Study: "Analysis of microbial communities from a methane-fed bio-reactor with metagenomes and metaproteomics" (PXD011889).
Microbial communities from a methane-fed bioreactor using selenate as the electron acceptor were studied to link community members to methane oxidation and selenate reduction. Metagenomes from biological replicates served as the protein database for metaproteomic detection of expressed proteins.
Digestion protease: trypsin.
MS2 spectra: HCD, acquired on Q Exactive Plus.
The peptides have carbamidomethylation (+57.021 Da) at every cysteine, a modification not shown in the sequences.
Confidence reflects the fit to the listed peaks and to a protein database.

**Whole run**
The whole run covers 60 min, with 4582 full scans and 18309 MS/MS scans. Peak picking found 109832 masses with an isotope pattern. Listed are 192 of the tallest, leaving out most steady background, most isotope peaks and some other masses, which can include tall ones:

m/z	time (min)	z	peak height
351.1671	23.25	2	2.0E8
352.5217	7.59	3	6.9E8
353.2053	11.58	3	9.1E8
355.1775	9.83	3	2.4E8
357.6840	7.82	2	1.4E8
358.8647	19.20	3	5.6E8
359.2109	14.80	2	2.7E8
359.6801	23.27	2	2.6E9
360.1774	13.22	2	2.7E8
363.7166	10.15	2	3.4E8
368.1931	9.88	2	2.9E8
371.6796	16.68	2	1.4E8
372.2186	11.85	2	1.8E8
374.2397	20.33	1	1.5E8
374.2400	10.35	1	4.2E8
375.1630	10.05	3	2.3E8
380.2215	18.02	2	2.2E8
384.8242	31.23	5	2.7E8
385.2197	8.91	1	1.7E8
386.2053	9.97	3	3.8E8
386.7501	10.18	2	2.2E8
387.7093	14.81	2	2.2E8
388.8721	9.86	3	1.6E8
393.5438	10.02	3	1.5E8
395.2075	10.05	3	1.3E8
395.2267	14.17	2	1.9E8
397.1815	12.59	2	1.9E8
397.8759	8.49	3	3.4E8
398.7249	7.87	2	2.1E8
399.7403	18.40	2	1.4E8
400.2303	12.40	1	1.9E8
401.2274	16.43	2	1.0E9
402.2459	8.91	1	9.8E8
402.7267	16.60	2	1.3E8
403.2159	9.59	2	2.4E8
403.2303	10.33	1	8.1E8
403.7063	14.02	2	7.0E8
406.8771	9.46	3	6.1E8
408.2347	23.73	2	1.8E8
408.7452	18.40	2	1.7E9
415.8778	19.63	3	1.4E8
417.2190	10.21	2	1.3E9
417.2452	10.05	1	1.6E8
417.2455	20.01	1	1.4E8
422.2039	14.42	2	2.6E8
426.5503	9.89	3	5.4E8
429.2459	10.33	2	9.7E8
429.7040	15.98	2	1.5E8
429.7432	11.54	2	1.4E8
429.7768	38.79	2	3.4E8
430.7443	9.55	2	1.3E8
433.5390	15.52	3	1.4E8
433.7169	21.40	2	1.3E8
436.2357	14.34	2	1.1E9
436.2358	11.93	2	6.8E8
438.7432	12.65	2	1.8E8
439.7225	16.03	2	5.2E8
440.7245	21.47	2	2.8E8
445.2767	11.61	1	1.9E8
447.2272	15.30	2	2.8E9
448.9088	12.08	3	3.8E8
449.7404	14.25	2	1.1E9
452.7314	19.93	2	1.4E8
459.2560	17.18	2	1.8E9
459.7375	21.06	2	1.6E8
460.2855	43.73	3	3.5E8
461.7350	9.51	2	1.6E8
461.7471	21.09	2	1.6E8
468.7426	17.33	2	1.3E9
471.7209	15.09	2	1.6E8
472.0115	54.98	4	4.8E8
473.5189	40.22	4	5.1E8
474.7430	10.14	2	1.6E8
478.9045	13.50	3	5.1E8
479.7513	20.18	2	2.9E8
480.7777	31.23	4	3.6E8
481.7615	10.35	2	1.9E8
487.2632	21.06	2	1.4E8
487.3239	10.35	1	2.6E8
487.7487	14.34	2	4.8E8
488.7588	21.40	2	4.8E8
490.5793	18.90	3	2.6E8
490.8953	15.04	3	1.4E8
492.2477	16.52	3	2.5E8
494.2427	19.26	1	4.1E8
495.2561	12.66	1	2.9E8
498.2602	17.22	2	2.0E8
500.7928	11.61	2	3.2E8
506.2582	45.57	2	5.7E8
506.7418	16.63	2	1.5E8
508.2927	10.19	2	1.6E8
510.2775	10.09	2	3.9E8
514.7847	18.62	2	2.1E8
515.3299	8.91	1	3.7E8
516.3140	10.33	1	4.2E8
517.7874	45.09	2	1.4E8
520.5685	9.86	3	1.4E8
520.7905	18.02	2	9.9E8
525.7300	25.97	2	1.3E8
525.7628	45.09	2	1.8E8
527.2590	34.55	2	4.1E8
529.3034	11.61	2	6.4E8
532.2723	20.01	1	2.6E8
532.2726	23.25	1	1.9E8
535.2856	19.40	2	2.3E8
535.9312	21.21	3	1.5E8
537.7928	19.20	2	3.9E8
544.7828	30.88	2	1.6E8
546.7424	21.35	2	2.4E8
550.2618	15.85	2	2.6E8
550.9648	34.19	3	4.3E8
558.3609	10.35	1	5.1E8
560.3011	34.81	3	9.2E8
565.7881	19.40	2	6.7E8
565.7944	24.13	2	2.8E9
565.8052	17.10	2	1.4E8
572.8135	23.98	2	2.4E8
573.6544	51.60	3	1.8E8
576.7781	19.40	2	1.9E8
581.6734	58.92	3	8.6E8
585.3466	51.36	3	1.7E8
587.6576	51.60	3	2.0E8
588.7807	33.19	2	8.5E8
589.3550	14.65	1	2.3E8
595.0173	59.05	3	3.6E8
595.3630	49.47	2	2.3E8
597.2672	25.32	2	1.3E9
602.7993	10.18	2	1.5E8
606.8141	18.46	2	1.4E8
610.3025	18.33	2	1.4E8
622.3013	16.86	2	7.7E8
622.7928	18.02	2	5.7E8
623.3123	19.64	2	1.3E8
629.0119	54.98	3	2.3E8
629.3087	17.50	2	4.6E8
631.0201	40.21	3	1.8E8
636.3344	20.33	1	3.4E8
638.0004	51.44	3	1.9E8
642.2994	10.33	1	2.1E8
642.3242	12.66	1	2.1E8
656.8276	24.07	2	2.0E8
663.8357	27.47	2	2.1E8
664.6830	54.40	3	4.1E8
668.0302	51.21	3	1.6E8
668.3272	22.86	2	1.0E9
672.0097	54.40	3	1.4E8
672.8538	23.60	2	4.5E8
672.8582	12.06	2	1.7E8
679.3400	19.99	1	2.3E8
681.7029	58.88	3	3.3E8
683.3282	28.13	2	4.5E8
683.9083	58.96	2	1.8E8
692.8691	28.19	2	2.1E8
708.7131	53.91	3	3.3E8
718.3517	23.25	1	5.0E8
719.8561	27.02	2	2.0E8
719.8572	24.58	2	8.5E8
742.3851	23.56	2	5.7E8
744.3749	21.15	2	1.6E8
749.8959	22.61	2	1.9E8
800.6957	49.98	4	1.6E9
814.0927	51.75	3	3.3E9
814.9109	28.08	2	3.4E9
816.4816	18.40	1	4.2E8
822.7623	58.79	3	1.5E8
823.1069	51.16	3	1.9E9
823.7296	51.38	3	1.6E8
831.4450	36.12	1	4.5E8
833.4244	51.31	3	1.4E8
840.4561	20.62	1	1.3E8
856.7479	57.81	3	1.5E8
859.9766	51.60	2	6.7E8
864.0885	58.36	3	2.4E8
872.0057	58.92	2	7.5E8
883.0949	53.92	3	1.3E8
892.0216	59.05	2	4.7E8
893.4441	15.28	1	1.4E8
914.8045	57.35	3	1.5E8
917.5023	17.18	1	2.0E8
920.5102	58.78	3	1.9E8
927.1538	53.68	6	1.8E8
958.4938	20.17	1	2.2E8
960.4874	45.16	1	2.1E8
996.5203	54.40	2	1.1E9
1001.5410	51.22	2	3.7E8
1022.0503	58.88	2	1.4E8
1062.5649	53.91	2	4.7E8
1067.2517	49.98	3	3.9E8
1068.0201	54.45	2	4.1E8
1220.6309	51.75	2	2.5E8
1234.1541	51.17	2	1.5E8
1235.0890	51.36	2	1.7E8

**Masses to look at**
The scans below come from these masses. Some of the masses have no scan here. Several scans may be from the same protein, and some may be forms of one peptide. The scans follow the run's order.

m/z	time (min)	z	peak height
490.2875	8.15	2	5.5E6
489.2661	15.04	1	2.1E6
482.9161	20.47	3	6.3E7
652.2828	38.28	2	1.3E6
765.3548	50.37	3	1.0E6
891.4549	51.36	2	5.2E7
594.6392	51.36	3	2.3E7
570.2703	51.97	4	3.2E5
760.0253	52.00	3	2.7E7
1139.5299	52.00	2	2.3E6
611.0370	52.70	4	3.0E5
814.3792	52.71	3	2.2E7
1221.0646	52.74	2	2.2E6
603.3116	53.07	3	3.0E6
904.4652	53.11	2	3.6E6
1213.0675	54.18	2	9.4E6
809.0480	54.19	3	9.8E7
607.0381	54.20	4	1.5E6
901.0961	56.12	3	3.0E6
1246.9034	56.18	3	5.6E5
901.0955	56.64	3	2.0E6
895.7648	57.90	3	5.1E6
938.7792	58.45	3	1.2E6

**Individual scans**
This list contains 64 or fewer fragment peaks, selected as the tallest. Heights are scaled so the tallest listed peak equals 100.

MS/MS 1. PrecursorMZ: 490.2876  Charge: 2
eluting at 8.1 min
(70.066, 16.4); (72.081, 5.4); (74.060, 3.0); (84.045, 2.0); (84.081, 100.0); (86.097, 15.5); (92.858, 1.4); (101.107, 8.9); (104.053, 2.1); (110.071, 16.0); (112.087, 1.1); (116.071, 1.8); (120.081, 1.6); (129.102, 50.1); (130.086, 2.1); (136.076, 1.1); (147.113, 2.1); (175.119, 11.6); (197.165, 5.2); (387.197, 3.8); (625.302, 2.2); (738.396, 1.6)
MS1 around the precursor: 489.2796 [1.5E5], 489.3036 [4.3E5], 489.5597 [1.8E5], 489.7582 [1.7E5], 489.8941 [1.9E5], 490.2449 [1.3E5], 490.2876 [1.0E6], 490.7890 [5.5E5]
Top hit: KLLTHPDR (firm, 98%)
From: PQQ-dependent dehydrogenase, methanol/ethanol family (F7D13_08115, A0ABX6EHT5, Methylocystis rosea)
Fragment assignments: 70.07 immonium P, 74.06 immonium T, 84.08 immonium K-17, 86.10 immonium L/I, 101.11 a1, 110.07 immonium H, 112.09 immonium R-17, 175.12 y1, 387.20 y3, 625.30 y5, 738.40 y6

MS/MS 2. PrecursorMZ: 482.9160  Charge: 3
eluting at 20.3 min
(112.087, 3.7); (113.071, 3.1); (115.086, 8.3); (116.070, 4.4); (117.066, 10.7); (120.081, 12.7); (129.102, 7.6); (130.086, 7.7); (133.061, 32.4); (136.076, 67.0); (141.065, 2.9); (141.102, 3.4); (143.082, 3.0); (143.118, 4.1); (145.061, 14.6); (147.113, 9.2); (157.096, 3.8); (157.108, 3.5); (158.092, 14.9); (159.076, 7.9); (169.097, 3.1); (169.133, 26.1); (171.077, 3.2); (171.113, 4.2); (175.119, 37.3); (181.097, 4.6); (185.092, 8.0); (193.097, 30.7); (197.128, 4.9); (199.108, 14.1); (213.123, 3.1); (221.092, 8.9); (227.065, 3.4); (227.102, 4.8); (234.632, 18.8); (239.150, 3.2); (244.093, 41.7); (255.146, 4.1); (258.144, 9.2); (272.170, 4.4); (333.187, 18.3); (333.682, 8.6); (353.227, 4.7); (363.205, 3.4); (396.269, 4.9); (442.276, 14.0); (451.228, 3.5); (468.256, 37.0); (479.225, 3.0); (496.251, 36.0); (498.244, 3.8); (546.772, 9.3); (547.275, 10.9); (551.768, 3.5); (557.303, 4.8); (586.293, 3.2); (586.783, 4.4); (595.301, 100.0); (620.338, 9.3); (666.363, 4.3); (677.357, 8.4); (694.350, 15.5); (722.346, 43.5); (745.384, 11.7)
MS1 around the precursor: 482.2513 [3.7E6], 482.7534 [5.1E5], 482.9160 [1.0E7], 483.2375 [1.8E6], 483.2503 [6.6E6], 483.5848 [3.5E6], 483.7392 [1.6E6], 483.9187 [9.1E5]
Top hit: SGLPVRDPEYGTR (firm, 99%)
From: PQQ-dependent dehydrogenase, methanol/ethanol family (F7D13_08115, A0ABX6EHT5, Methylocystis rosea)
Fragment assignments: 112.09 immonium R-17, 117.07 a2, 136.08 immonium Y, 141.07 internal-GT-18, 143.12 internal-GL-28, 145.06 b2, 157.11 y1-18, 158.09 y1-17, 159.08 internal-GT, 169.13 internal-PV-28, 171.11 internal-GL, 175.12 y1, 193.10 internal-YG-28, 197.13 internal-PV, 199.11 internal-PE-28, 221.09 internal-YG, 227.10 internal-PE, 258.14 b3, 333.19 y3, 353.23 internal-PVR, 363.21 b7^2, 468.26 internal-PVRD, 479.23 y4-17, 496.25 y4, 546.77 y9^2, 547.28 y9^2 isotope, 586.29 b11^2, 586.78 y10-17^2, 595.30 y10^2, 694.35 internal-PVRDPE, 722.35 y6

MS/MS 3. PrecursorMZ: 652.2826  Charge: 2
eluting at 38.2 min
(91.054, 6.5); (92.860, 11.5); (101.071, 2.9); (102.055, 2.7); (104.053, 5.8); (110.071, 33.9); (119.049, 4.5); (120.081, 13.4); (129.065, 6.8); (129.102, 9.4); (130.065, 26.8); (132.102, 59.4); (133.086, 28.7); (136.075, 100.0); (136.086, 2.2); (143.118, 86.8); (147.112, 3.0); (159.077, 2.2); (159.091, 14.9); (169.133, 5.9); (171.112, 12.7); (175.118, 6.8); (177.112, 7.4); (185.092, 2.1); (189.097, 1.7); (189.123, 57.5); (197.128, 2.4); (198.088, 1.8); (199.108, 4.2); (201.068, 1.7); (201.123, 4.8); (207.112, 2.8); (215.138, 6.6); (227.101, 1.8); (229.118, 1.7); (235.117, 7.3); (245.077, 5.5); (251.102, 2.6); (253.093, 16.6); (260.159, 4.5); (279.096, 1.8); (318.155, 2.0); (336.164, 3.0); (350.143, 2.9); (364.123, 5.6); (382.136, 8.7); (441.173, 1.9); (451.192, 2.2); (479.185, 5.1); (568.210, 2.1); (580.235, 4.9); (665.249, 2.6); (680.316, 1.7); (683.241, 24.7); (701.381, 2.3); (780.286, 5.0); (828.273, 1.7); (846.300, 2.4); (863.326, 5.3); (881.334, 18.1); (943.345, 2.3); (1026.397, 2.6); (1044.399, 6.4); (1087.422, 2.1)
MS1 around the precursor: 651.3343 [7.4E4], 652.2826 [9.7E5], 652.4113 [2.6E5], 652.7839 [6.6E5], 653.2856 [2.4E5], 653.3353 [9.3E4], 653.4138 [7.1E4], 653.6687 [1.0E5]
Top hit: TPHDEWDYAGI (firm, 99%)
From: PQQ-dependent dehydrogenase, methanol/ethanol family (F7D13_08115, A0ABX6EHT5, Methylocystis rosea)
Fragment assignments: 101.07 internal-AG-28, 102.06 immonium E, 110.07 immonium H, 129.07 internal-AG, 132.10 y1, 136.08 immonium Y, 159.09 immonium W, 171.11 a2, 189.12 y2, 199.11 b2, 235.12 internal-PH, 245.08 internal-DE, 251.10 internal-DY-28, 253.09 internal-HD, 260.16 y3, 279.10 internal-DY, 318.16 b3-18, 336.16 b3, 350.14 internal-PHD, 364.12 internal-HDE-18, 382.14 internal-HDE, 441.17 b7^2, 451.19 b4, 479.19 internal-PHDE, 568.21 internal-HDEW, 580.24 b5, 780.29 internal-PHDEWD, 863.33 b7-18, 881.33 b7, 1026.40 b8-18, 1044.40 b8

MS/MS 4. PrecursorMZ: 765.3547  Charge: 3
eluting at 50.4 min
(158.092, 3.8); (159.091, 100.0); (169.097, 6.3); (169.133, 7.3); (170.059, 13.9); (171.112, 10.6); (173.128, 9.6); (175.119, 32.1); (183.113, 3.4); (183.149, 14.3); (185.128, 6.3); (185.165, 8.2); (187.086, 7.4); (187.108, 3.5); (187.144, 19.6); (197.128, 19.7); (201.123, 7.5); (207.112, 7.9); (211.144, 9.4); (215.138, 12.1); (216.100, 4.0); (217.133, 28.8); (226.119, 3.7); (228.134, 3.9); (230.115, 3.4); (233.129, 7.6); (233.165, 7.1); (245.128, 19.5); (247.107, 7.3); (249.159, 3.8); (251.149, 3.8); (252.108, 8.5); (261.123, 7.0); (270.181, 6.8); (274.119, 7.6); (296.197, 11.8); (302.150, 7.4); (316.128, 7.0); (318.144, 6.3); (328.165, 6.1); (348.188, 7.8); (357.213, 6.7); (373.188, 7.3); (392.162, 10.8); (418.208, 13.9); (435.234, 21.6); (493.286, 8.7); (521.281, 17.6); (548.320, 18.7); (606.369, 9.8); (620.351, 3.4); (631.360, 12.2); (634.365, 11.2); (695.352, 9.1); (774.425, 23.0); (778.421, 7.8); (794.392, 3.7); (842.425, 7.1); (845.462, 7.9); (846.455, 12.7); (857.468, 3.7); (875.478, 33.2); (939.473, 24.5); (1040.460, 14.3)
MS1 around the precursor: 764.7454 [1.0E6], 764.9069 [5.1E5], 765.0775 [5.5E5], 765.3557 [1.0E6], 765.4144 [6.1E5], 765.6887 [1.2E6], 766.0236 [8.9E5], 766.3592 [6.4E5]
Top hit: LGVNHICMDWEPFM[Oxidation]LPYR (firm, 99%)
From: PQQ-dependent dehydrogenase, methanol/ethanol family (F7D13_08115, A0ABX6EHT5, Methylocystis rosea)
Fragment assignments: 158.09 y1-17, 159.09 immonium W, 171.11 b2, 175.12 y1, 270.18 b3, 392.16 internal-PFM[Oxidation], 418.21 y3-17, 435.23 y3, 493.29 a5, 521.28 b5, 548.32 y4, 606.37 a6, 634.37 b6, 695.35 y5, 778.42 y6-64, 794.39 b7, 842.43 y6, 875.48 y7-64, 939.47 y7, 1040.46 b9

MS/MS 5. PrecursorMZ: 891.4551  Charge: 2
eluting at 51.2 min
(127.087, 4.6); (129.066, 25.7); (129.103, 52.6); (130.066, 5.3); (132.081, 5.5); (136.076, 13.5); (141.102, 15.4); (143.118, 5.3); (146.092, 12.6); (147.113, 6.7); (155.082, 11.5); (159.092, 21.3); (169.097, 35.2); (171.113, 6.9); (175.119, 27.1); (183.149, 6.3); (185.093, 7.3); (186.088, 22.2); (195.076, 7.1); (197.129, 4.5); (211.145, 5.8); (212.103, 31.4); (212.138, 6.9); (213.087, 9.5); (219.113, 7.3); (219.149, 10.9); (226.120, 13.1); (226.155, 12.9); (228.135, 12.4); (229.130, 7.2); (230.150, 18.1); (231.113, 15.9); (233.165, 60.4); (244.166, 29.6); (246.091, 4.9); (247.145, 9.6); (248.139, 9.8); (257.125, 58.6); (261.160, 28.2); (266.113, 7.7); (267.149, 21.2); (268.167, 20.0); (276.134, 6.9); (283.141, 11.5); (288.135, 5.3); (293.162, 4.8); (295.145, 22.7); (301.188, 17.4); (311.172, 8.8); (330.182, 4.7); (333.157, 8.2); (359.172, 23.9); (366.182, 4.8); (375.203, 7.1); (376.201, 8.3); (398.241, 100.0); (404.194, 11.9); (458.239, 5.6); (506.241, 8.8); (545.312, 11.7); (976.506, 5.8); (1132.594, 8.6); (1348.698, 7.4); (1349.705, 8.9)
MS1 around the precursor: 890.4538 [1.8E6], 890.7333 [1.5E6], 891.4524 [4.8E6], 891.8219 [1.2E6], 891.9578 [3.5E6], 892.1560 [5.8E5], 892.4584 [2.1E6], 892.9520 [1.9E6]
Top hit: AGQFFVGATLNMFPGPK (firm, 99%)
From: PQQ-dependent dehydrogenase, methanol/ethanol family (F7D13_08115, A0ABX6EHT5, Methylocystis rosea)
Fragment assignments: 129.07 b2, 129.10 y1-18, 147.11 y1, 226.16 y2-18, 228.14 internal-VGA, 229.13 a3, 244.17 y2, 257.13 b3, 301.19 y3, 333.16 internal-GQF, 375.20 internal-FVGA, 376.20 a4, 398.24 y4, 404.19 b4, 506.24 internal-LNMF, 545.31 y5, 1132.59 y11

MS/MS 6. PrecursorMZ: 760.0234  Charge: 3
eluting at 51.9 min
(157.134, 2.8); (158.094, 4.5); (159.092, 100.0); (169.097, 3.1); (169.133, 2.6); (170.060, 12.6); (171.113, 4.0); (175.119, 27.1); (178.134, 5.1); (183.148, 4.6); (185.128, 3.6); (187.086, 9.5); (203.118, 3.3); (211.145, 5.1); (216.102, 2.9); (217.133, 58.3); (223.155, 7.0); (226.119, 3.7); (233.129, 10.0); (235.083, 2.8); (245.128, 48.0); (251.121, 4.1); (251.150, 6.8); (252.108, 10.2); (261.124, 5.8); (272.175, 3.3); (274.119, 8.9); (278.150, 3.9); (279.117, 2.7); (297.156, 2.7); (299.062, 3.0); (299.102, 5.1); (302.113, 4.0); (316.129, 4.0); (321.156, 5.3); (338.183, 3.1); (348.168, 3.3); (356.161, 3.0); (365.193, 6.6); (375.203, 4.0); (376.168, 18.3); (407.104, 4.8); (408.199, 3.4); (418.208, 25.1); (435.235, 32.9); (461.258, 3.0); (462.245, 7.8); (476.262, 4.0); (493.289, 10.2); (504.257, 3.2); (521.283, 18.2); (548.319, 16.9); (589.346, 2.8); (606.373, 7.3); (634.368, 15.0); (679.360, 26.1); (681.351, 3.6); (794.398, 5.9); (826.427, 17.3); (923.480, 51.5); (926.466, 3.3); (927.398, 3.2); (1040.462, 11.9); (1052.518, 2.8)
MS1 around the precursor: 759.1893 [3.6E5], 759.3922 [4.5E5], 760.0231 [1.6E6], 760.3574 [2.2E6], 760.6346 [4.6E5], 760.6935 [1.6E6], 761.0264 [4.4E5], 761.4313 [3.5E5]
Relative to scan 4, the neutral mass is about 15.99 Da lighter. Shared peaks include that scan's b2, b5, b6, b7, b9, y1, y3 and y4. Moved by the same mass: that scan's y5 to 679.36, y6 to 826.43, y7 to 923.48.
Top hit: LGVNHICMDWEPFMLPYR (firm, 99%)
From: PQQ-dependent dehydrogenase, methanol/ethanol family (F7D13_08115, A0ABX6EHT5, Methylocystis rosea)
Fragment assignments: 158.09 y1-17, 159.09 immonium W, 171.11 b2, 175.12 y1, 183.15 internal-LP-28, 211.15 internal-LP, 217.13 internal-PF-28, 223.16 internal-HI-28, 233.13 internal-PY-28, 245.13 internal-PF, 251.12 internal-FM-28, 251.15 internal-HI, 252.11 internal-NH, 261.12 internal-PY, 274.12 internal-DW-28, 279.12 internal-FM, 302.11 internal-DW, 316.13 internal-WE, 321.16 y2-17, 338.18 y2, 365.19 internal-NHI, 376.17 internal-PFM, 407.10 internal-CMD, 408.20 internal-GVNH, 418.21 y3-17, 435.24 y3, 462.25 y7^2, 493.29 a5, 504.26 b5-17, 521.28 b5, 548.32 y4, 606.37 a6, 634.37 b6, 679.36 y5, 794.40 b7, 826.43 y6, 923.48 y7, 1040.46 b9, 1052.52 y8

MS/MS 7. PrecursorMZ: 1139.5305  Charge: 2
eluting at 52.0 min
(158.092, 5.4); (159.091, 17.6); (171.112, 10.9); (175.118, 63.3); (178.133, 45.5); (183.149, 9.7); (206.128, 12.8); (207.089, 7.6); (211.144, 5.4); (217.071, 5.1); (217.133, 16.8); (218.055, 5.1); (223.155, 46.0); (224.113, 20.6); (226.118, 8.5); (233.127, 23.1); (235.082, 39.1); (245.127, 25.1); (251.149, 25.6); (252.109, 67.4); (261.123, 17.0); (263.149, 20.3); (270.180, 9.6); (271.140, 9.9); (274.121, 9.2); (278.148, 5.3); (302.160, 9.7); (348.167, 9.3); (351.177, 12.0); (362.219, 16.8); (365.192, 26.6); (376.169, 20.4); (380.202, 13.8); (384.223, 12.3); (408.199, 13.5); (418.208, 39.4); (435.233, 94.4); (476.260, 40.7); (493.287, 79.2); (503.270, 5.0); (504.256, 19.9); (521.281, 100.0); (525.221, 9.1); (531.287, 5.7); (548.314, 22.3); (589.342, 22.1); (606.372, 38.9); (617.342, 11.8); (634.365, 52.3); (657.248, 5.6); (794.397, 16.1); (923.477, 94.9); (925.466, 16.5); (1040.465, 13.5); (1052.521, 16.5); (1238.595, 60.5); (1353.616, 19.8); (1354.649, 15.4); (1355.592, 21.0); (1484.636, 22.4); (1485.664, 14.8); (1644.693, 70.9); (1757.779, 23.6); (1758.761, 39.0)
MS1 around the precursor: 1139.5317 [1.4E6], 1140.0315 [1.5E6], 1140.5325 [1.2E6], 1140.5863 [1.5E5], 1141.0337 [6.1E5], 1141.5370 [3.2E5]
Same neutral mass as scan 6, at another charge and at about the same time. Shared peaks include scan 6's b6, b7, b9, y1, y3, y4, y7 and y8.
Top hit: LGVNHICMDWEPFMLPYR (firm, 99%)
From: PQQ-dependent dehydrogenase, methanol/ethanol family (F7D13_08115, A0ABX6EHT5, Methylocystis rosea)
Fragment assignments: 158.09 y1-17, 159.09 immonium W, 171.11 b2, 175.12 y1, 183.15 internal-LP-28, 211.14 internal-LP, 217.13 internal-PF-28, 223.16 internal-HI-28, 224.11 internal-NH-28, 233.13 internal-PY-28, 245.13 internal-PF, 251.15 internal-HI, 252.11 internal-NH, 261.12 internal-PY, 270.18 b3, 271.14 internal-GVN, 274.12 internal-IC, 351.18 internal-VNH, 365.19 internal-NHI, 376.17 internal-PFM, 384.22 b4, 408.20 internal-GVNH, 418.21 y3-17, 435.23 y3, 493.29 a5, 503.27 b5-18, 504.26 b5-17, 521.28 b5, 525.22 internal-NHIC, 531.29 y4-17, 548.31 y4, 606.37 a6, 617.34 b6-17, 634.37 b6, 794.40 b7, 923.48 y7, 1040.47 b9, 1052.52 y8, 1238.60 y9, 1353.62 y10, 1355.59 b11, 1644.69 y12, 1757.78 y13

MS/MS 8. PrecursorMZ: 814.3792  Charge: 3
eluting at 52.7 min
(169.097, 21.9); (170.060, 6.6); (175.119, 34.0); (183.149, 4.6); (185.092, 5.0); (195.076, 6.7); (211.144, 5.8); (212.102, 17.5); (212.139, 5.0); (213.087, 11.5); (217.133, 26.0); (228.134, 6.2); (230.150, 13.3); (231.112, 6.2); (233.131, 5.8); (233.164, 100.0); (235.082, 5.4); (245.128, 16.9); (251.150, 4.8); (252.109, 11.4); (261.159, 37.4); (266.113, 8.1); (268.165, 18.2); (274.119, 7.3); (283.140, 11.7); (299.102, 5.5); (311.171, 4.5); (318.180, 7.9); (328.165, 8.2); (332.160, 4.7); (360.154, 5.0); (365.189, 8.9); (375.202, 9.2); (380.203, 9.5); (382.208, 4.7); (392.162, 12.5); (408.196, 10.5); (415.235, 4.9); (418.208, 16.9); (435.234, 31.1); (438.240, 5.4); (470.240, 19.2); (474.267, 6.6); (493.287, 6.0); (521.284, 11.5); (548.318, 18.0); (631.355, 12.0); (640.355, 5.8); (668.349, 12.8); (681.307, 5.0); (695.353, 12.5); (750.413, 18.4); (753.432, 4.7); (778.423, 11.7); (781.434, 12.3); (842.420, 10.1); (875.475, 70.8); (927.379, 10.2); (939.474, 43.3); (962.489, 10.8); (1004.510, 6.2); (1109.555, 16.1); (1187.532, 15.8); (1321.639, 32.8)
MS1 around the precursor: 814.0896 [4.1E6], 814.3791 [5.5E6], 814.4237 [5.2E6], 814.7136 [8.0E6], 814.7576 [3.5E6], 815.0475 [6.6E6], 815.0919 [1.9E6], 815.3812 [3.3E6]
Compared with scan 4, the neutral mass is about 147.07 Da heavier. The peaks in common include scan 4's y1, y3, y4, y5, y6 and y7. Moved by the same mass: that scan's b2 to 318.18 (b3 here), b5 to 668.35 (b6 here), b6 to 781.43 (b7 here), b9 to 1187.53 (b10 here).
Top hit: FLGVNHICMDWEPFM[Oxidation]LPYR (firm, 99%)
From: PQQ-dependent dehydrogenase, methanol/ethanol family (F7D13_08115, A0ABX6EHT5, Methylocystis rosea)
Fragment assignments: 175.12 y1, 183.15 internal-LP-28, 211.14 internal-LP, 217.13 internal-PF-28, 233.16 a2, 245.13 internal-PF, 251.15 internal-HI, 252.11 internal-NH, 261.16 b2, 274.12 internal-IC, 318.18 b3, 365.19 internal-NHI, 392.16 internal-PFM[Oxidation], 408.20 internal-FM[Oxidation]L, 418.21 y3-17, 435.23 y3, 438.24 y7-64^2, 470.24 y7^2, 548.32 y4, 631.36 y5-64, 640.36 a6, 668.35 b6, 695.35 y5, 778.42 y6-64, 781.43 b7, 842.42 y6, 875.48 y7-64, 939.47 y7, 1187.53 b10

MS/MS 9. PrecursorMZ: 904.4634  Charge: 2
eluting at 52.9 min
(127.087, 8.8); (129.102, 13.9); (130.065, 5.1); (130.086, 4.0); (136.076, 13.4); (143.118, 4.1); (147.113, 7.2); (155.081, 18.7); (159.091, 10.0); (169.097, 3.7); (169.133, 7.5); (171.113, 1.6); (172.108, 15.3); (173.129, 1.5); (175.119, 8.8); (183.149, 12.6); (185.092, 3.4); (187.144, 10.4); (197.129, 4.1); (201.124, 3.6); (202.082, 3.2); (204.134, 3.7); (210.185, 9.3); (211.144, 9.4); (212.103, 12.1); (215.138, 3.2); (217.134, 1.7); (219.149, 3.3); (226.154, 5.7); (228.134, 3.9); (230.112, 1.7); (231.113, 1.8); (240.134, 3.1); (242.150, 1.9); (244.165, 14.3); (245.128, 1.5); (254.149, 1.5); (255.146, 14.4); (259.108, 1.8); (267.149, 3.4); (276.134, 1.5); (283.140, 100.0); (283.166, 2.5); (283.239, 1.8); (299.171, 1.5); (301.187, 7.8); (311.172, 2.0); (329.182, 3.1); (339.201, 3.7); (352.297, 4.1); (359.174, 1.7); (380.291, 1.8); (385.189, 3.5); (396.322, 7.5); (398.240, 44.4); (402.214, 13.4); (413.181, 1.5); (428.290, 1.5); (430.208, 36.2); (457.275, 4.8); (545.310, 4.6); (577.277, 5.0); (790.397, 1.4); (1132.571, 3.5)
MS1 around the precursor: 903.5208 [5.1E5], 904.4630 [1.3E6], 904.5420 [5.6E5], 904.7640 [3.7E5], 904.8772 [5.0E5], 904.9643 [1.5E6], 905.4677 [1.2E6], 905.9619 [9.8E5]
Relative to scan 5, this peptide measures about 26.02 Da heavier. Recurring here: that scan's y1, y2, y3, y4 and y5. Shifted by that mass: that scan's b2 to 155.08, b3 to 283.14, b4 to 430.21.
Top hit: [Delta:H(2)C(2)]-AGQFFVGATLNMFPGPK (good, 90%)
From: PQQ-dependent dehydrogenase, methanol/ethanol family (F7D13_08115, A0ABX6EHT5, Methylocystis rosea)
Fragment assignments: 127.09 a2, 129.10 y1-18, 130.09 y1-17, 147.11 y1, 155.08 b2, 187.14 internal-TL-28, 197.13 internal-TL-18, 212.10 internal-GAT-18, 215.14 internal-TL, 217.13 internal-FP-28, 226.15 y2-18, 228.13 internal-LN, 230.11 internal-GAT, 244.17 y2, 245.13 internal-FP, 255.15 a3, 276.13 internal-QF, 283.14 b3, 301.19 y3, 311.17 internal-TLN-18, 329.18 internal-TLN, 359.17 internal-LNM, 398.24 y4, 402.21 a4, 413.18 b4-17, 430.21 b4, 545.31 y5, 577.28 b5, 790.40 y7, 1132.57 b11

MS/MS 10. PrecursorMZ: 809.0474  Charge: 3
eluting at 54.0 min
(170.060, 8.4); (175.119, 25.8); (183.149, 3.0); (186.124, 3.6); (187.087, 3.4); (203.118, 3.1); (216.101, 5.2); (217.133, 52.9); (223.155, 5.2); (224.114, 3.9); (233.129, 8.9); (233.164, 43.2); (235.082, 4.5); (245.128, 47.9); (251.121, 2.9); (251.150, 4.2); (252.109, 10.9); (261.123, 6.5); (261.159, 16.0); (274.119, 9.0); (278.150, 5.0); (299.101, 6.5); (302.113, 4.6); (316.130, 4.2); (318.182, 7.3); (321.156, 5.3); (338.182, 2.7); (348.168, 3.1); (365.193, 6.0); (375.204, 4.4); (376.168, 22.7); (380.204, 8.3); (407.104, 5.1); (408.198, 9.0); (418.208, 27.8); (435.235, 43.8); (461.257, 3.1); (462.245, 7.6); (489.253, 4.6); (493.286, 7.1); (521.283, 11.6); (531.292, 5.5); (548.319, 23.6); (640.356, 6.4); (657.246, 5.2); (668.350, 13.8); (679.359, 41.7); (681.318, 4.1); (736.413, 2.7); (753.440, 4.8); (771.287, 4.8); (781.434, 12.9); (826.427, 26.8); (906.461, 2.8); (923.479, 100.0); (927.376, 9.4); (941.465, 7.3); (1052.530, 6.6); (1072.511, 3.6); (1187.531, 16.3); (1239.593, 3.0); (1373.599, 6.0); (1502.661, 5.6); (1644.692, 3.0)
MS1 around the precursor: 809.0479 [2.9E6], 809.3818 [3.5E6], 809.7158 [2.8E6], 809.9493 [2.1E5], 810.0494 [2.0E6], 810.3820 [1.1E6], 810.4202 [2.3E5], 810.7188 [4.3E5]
Compared with scan 8, the neutral mass is about 16.00 Da lighter. Recurring here: scan 8's b2, b3, b6, b7, b10, y1, y3 and y4. Shifted by that mass, divided by the ion's charge: that scan's y5 to 679.36, y6 to 826.43, y7 to 923.48, y7^2 to 462.25.
Top hit: FLGVNHICMDWEPFMLPYR (firm, 99%)
From: PQQ-dependent dehydrogenase, methanol/ethanol family (F7D13_08115, A0ABX6EHT5, Methylocystis rosea)
Fragment assignments: 175.12 y1, 217.13 internal-PF-28, 223.16 internal-HI-28, 224.11 internal-NH-28, 233.13 internal-PY-28, 233.16 a2, 245.13 internal-PF, 251.15 internal-HI, 252.11 internal-NH, 261.12 internal-PY, 261.16 b2, 274.12 internal-DW-28, 302.11 internal-DW, 316.13 internal-WE, 318.18 b3, 321.16 y2-17, 338.18 y2, 365.19 internal-NHI, 376.17 internal-PFM, 407.10 internal-CMD, 408.20 internal-GVNH, 418.21 y3-17, 435.24 y3, 462.25 y7^2, 489.25 internal-PFML, 531.29 b5, 548.32 y4, 640.36 a6, 668.35 b6, 679.36 y5, 753.44 a7, 781.43 b7, 826.43 y6, 906.46 y7-17, 923.48 y7, 941.47 b8, 1052.53 y8, 1072.51 b9, 1187.53 b10, 1373.60 b11, 1502.66 b12, 1644.69 y12

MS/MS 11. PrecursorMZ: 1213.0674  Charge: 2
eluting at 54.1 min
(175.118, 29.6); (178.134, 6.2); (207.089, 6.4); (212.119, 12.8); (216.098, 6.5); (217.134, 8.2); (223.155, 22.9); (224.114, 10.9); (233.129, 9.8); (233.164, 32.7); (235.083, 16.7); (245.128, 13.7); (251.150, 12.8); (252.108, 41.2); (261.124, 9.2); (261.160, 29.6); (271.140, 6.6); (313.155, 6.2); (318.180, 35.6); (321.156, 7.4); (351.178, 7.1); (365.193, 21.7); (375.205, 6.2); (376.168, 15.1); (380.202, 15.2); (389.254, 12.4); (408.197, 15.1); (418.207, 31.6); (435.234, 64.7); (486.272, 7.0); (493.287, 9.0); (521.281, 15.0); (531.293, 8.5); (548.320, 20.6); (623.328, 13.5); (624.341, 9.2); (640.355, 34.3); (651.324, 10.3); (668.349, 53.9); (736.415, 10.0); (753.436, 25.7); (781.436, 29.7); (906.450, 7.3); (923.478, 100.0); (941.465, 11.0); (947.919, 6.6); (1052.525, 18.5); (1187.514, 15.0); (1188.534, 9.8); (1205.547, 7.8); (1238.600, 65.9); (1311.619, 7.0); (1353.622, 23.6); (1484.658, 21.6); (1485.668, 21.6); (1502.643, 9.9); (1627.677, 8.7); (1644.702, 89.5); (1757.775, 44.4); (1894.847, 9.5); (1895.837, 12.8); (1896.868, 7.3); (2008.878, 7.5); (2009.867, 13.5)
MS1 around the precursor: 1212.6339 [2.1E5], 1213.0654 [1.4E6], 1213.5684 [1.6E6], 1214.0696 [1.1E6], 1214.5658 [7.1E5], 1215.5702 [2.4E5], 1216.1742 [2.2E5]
The same neutral mass as scan 10, in a different charge state and at about the same time. Shared peaks include that scan's b10, b12, y1, y3, y4, y7, y8 and y12.
Top hit: FLGVNHICMDWEPFMLPYR (firm, 99%)
From: PQQ-dependent dehydrogenase, methanol/ethanol family (F7D13_08115, A0ABX6EHT5, Methylocystis rosea)
Fragment assignments: 175.12 y1, 217.13 internal-PF-28, 223.16 internal-HI-28, 224.11 internal-NH-28, 233.13 internal-PY-28, 233.16 a2, 245.13 internal-PF, 251.15 internal-HI, 252.11 internal-NH, 261.12 internal-PY, 261.16 b2, 271.14 internal-GVN, 318.18 b3, 321.16 y2-17, 351.18 internal-VNH, 365.19 internal-NHI, 376.17 internal-PFM, 408.20 internal-GVNH, 418.21 y3-17, 435.23 y3, 531.29 b5, 548.32 y4, 640.36 a6, 651.32 b6-17, 668.35 b6, 753.44 a7, 781.44 b7, 906.45 y7-17, 923.48 y7, 941.47 b8, 947.92 y14^2, 1052.53 y8, 1187.51 b10, 1238.60 y9, 1353.62 y10, 1484.66 y11, 1485.67 y11 isotope, 1502.64 b12, 1627.68 y12-17, 1644.70 y12, 1757.78 y13, 1894.85 y14, 1895.84 y14 isotope, 2008.88 y15, 2009.87 y15 isotope

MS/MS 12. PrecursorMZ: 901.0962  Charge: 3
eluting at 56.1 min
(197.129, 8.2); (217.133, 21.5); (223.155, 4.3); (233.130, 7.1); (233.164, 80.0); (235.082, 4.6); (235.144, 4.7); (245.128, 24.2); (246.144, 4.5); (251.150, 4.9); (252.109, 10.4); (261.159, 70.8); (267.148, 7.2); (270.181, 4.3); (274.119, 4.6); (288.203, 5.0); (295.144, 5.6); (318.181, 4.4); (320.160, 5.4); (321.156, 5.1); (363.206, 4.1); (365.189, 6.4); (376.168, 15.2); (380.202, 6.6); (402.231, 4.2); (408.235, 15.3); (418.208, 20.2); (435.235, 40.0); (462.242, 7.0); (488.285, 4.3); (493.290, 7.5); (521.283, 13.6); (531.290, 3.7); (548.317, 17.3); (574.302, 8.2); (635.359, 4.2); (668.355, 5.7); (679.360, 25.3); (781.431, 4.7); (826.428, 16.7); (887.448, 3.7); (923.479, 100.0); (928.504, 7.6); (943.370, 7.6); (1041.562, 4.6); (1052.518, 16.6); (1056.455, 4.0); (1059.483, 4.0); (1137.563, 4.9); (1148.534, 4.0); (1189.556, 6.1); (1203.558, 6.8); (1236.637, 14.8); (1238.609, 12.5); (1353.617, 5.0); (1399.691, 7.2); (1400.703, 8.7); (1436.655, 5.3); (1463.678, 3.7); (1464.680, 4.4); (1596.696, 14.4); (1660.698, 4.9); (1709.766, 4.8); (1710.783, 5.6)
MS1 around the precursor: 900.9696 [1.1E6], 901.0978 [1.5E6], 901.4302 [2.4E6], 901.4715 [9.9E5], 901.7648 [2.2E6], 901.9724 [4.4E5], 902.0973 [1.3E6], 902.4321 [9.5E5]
Against scan 8, the neutral mass is about 260.15 Da heavier. The peaks in common include that scan's y3 and y4. Shifted by that mass: that scan's b6 to 928.50 (b8 here).
Top hit: LFFLGVNHICM[Oxidation]DWEPFMLPYR (firm, 99%)
From: PQQ-dependent dehydrogenase, methanol/ethanol family (F7D13_08115, A0ABX6EHT5, Methylocystis rosea)
Fragment assignments: 217.13 internal-PF-28, 223.16 internal-HI-28, 233.16 a2, 245.13 internal-PF, 251.15 internal-HI, 252.11 internal-NH, 261.16 b2, 267.15 internal-FF-28, 270.18 internal-LGV, 295.14 internal-FF, 318.18 internal-FLG, 321.16 y2-17, 376.17 internal-PFM, 418.21 y3-17, 435.24 y3, 462.24 y7^2, 531.29 y4-17, 548.32 y4, 679.36 y5, 826.43 y6, 923.48 y7, 928.50 b8, 1052.52 y8, 1238.61 y9, 1353.62 y10, 1436.66 y11-64, 1463.68 b12, 1464.68 b12 isotope, 1596.70 y12-64, 1660.70 y12

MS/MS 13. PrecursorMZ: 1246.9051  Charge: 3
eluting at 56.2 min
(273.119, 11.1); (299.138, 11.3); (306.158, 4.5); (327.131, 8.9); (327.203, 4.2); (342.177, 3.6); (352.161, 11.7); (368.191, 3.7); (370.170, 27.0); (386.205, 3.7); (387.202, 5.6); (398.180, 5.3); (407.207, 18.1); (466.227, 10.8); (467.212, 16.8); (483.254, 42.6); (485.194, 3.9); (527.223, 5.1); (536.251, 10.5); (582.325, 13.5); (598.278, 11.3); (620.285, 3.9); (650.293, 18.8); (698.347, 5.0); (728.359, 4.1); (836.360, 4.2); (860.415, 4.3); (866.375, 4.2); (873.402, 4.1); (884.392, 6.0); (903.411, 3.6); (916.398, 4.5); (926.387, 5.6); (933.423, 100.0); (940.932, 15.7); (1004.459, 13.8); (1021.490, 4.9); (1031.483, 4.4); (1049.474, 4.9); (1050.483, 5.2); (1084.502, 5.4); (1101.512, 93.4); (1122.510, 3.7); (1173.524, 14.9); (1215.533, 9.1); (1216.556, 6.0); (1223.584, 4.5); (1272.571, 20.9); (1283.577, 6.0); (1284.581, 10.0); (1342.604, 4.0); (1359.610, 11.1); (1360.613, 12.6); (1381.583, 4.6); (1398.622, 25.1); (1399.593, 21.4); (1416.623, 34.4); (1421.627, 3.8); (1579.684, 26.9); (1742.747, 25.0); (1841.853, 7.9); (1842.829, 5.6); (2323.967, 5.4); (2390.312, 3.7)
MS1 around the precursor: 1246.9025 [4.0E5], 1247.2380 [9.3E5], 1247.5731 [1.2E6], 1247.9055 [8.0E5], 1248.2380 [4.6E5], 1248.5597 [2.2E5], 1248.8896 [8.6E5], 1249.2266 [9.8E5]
Top hit: IGGGTNWGWFAYDSGTNLVYYGSGNPAPWNETMR (good, 90%)
From: PQQ-dependent dehydrogenase, methanol/ethanol family (F7D13_08115, A0ABX6EHT5, Methylocystis rosea)
Fragment assignments: 273.12 internal-GTN, 299.14 internal-YY-28, 306.16 y2, 327.13 internal-YY, 327.20 internal-NLV, 368.19 b5-18, 386.21 b5, 398.18 internal-PWN, 407.21 y3, 467.21 y7^2, 527.22 internal-PWNE, 536.25 y4, 650.29 y5, 836.36 y6, 916.40 y7-17, 933.42 y7, 1004.46 y8, 1084.50 y9-17, 1101.51 y9, 1272.57 y11, 1342.60 y12-17, 1359.61 y12, 1360.61 y12 isotope, 1398.62 y13-18, 1399.59 y13-17, 1416.62 y13, 1579.68 y14, 1742.75 y15, 1841.85 y16

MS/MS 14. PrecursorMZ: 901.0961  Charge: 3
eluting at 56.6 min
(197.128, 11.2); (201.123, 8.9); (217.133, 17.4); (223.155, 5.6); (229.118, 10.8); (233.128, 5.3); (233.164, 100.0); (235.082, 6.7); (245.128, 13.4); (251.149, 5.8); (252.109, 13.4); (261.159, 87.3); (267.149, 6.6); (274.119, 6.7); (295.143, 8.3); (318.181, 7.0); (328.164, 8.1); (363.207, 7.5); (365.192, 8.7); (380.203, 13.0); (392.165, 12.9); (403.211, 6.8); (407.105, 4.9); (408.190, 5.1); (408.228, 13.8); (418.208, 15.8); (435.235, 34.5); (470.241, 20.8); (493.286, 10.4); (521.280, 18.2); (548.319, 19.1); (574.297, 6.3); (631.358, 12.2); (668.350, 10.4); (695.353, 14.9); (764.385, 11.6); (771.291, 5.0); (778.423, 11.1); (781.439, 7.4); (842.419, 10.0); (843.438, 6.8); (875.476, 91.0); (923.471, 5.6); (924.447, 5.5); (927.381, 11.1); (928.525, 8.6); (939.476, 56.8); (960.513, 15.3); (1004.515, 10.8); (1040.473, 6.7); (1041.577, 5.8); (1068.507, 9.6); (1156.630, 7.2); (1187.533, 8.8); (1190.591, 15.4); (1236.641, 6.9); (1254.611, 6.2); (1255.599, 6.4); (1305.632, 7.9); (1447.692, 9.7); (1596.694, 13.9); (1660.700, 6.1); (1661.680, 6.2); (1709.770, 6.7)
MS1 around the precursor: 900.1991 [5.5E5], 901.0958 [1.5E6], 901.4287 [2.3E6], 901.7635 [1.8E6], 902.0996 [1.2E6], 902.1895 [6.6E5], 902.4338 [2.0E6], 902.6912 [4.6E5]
The same precursor as scan 12. A modification may sit on another residue here, which would move the fragments between the two sites. The peaks in common include that scan's b2, y3, y4 and y12.
Top hit: LFFLGVNHICMDWEPFM[Oxidation]LPYR (firm, 99%)
From: PQQ-dependent dehydrogenase, methanol/ethanol family (F7D13_08115, A0ABX6EHT5, Methylocystis rosea)
Fragment assignments: 217.13 internal-PF-28, 223.16 internal-HI-28, 233.16 a2, 245.13 internal-PF, 251.15 internal-HI, 252.11 internal-NH, 261.16 b2, 267.15 internal-FF-28, 295.14 internal-FF, 318.18 internal-FLG, 365.19 internal-NHI, 392.17 internal-PFM[Oxidation], 407.11 internal-CMD, 408.23 b3, 418.21 y3-17, 435.24 y3, 470.24 y7^2, 548.32 y4, 631.36 y5-64, 695.35 y5, 778.42 y6-64, 842.42 y6, 875.48 y7-64, 939.48 y7, 1004.52 y8-64, 1041.58 b9, 1068.51 y8, 1190.59 y9-64, 1254.61 y9, 1305.63 y10-64, 1447.69 b12, 1596.69 y12-64, 1660.70 y12, 1709.77 y13-64

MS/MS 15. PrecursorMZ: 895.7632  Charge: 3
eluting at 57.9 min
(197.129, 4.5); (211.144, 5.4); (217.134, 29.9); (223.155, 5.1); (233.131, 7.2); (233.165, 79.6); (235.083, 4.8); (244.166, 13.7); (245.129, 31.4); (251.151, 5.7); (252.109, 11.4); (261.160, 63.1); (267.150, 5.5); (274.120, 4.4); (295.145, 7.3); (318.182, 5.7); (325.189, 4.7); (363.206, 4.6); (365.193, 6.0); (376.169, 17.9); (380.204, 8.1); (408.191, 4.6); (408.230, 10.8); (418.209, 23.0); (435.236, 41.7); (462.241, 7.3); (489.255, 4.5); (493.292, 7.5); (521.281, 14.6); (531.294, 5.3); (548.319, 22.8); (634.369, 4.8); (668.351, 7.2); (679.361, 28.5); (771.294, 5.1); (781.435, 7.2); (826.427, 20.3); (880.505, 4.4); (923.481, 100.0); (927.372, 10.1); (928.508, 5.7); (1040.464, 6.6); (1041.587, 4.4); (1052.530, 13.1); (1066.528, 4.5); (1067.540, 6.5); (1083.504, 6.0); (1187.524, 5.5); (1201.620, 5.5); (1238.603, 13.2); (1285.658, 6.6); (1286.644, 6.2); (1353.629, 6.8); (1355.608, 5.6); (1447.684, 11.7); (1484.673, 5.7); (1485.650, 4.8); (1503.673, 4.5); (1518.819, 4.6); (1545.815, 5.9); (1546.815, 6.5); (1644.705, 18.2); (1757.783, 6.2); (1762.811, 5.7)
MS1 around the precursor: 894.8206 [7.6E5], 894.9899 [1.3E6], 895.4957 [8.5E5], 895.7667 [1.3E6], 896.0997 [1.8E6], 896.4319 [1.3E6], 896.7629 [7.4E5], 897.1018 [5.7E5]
Relative to scan 14, this peptide measures about 16.00 Da lighter. Shared peaks include that scan's b2, b3, b9, b12, y3 and y4. Shifted by that mass, divided by the ion's charge: scan 14's y5 to 679.36, y6 to 826.43, y7 to 923.48, y7^2 to 462.24, y8 to 1052.53.
Top hit: LFFLGVNHICMDWEPFMLPYR (firm, 99%)
From: PQQ-dependent dehydrogenase, methanol/ethanol family (F7D13_08115, A0ABX6EHT5, Methylocystis rosea)
Fragment assignments: 211.14 internal-LP, 217.13 internal-PF-28, 223.16 internal-HI-28, 233.17 a2, 245.13 internal-PF, 251.15 internal-HI, 252.11 internal-NH, 261.16 b2, 267.15 internal-FF-28, 274.12 internal-IC, 295.15 internal-FF, 318.18 internal-FLG, 365.19 internal-NHI, 376.17 internal-PFM, 408.23 b3, 418.21 y3-17, 435.24 y3, 462.24 y7^2, 489.26 internal-PFML, 531.29 y4-17, 548.32 y4, 679.36 y5, 826.43 y6, 923.48 y7, 928.51 b8, 1041.59 b9, 1052.53 y8, 1201.62 b10, 1238.60 y9, 1353.63 y10, 1447.68 b12, 1484.67 y11, 1644.71 y12, 1757.78 y13, 1762.81 b14

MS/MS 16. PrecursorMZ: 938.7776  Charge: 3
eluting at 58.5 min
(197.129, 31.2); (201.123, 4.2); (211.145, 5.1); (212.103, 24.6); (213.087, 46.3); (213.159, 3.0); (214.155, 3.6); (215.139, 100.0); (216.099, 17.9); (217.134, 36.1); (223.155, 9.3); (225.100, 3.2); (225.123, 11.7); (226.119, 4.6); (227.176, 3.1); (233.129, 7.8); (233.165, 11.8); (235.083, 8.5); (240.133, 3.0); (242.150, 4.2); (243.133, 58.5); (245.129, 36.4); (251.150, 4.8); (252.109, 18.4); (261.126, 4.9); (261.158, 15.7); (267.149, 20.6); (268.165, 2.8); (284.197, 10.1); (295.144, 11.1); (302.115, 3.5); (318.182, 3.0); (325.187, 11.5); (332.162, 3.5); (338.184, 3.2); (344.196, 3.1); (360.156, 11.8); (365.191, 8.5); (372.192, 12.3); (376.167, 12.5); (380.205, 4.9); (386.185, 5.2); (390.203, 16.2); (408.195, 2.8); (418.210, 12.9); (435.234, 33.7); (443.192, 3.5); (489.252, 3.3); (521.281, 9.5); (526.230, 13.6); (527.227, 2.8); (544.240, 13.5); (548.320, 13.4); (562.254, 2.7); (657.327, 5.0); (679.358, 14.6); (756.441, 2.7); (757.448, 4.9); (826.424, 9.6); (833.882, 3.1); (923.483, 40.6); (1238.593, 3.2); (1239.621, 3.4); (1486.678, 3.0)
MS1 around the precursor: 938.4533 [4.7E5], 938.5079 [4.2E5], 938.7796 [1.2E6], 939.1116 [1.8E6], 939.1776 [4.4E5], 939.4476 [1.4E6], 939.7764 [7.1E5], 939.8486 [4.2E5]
Against scan 15, this peptide measures about 129.04 Da heavier. The peaks in common include that scan's y3, y4, y5, y6, y7 and y9. Shifted by that mass: that scan's b2 to 390.20 (b3 here).
Top hit: ELFFLGVNHICMDWEPFMLPYR (good, 90%)
From: PQQ-dependent dehydrogenase, methanol/ethanol family (F7D13_08115, A0ABX6EHT5, Methylocystis rosea)
Fragment assignments: 211.15 internal-LP, 215.14 a2, 217.13 internal-PF-28, 223.16 internal-HI-28, 225.12 b2-18, 233.17 internal-LF-28, 243.13 b2, 245.13 internal-PF, 251.15 internal-HI, 252.11 internal-NH, 261.16 internal-LF, 267.15 internal-FF-28, 295.14 internal-FF, 302.12 internal-DW, 318.18 internal-FLG, 338.18 y2, 365.19 internal-NHI, 372.19 b3-18, 376.17 internal-PFM, 390.20 b3, 418.21 y3-17, 435.23 y3, 489.25 internal-PFML, 548.32 y4, 657.33 b11-17^2, 679.36 y5, 826.42 y6, 923.48 y7, 1238.59 y9

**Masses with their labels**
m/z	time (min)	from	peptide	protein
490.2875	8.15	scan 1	KLLTHPDR	PQQ-dependent dehydrogenase, methanol/ethanol family (A0ABX6EHT5)
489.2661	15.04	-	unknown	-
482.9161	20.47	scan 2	SGLPVRDPEYGTR	PQQ-dependent dehydrogenase, methanol/ethanol family (A0ABX6EHT5)
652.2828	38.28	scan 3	TPHDEWDYAGI	PQQ-dependent dehydrogenase, methanol/ethanol family (A0ABX6EHT5)
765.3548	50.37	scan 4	LGVNHICMDWEPFM[Oxidation]LPYR	PQQ-dependent dehydrogenase, methanol/ethanol family (A0ABX6EHT5)
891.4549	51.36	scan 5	AGQFFVGATLNMFPGPK	PQQ-dependent dehydrogenase, methanol/ethanol family (A0ABX6EHT5)
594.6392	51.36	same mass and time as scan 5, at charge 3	AGQFFVGATLNMFPGPK	PQQ-dependent dehydrogenase, methanol/ethanol family (A0ABX6EHT5)
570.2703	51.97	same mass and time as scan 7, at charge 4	LGVNHICMDWEPFMLPYR	PQQ-dependent dehydrogenase, methanol/ethanol family (A0ABX6EHT5)
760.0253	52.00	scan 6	LGVNHICMDWEPFMLPYR	PQQ-dependent dehydrogenase, methanol/ethanol family (A0ABX6EHT5)
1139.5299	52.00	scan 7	LGVNHICMDWEPFMLPYR	PQQ-dependent dehydrogenase, methanol/ethanol family (A0ABX6EHT5)
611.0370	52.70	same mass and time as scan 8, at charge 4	FLGVNHICMDWEPFM[Oxidation]LPYR	PQQ-dependent dehydrogenase, methanol/ethanol family (A0ABX6EHT5)
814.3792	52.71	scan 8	FLGVNHICMDWEPFM[Oxidation]LPYR	PQQ-dependent dehydrogenase, methanol/ethanol family (A0ABX6EHT5)
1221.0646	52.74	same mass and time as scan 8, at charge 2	FLGVNHICMDWEPFM[Oxidation]LPYR	PQQ-dependent dehydrogenase, methanol/ethanol family (A0ABX6EHT5)
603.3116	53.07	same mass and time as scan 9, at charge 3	[Delta:H(2)C(2)]-AGQFFVGATLNMFPGPK	PQQ-dependent dehydrogenase, methanol/ethanol family (A0ABX6EHT5)
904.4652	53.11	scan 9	[Delta:H(2)C(2)]-AGQFFVGATLNMFPGPK	PQQ-dependent dehydrogenase, methanol/ethanol family (A0ABX6EHT5)
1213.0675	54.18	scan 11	FLGVNHICMDWEPFMLPYR	PQQ-dependent dehydrogenase, methanol/ethanol family (A0ABX6EHT5)
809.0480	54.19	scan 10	FLGVNHICMDWEPFMLPYR	PQQ-dependent dehydrogenase, methanol/ethanol family (A0ABX6EHT5)
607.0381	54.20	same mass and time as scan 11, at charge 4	FLGVNHICMDWEPFMLPYR	PQQ-dependent dehydrogenase, methanol/ethanol family (A0ABX6EHT5)
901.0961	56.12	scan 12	LFFLGVNHICM[Oxidation]DWEPFMLPYR	PQQ-dependent dehydrogenase, methanol/ethanol family (A0ABX6EHT5)
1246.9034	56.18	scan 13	IGGGTNWGWFAYDSGTNLVYYGSGNPAPWNETMR	PQQ-dependent dehydrogenase, methanol/ethanol family (A0ABX6EHT5)
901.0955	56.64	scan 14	LFFLGVNHICMDWEPFM[Oxidation]LPYR	PQQ-dependent dehydrogenase, methanol/ethanol family (A0ABX6EHT5)
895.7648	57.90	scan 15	LFFLGVNHICMDWEPFMLPYR	PQQ-dependent dehydrogenase, methanol/ethanol family (A0ABX6EHT5)
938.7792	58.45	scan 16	ELFFLGVNHICMDWEPFMLPYR	PQQ-dependent dehydrogenase, methanol/ethanol family (A0ABX6EHT5)

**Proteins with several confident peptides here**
- Scans 1, 2, 3, 4, 5, 6, 7, 8, 9, 10, 11, 12, 13, 14, 15 and 16: 9 peptides of PQQ-dependent dehydrogenase, methanol/ethanol family (F7D13_08115, A0ABX6EHT5, Methylocystis rosea). These scans cover residues 264-297, 324-334, 351-358, 392-404 and 432-470 of its 624 residues.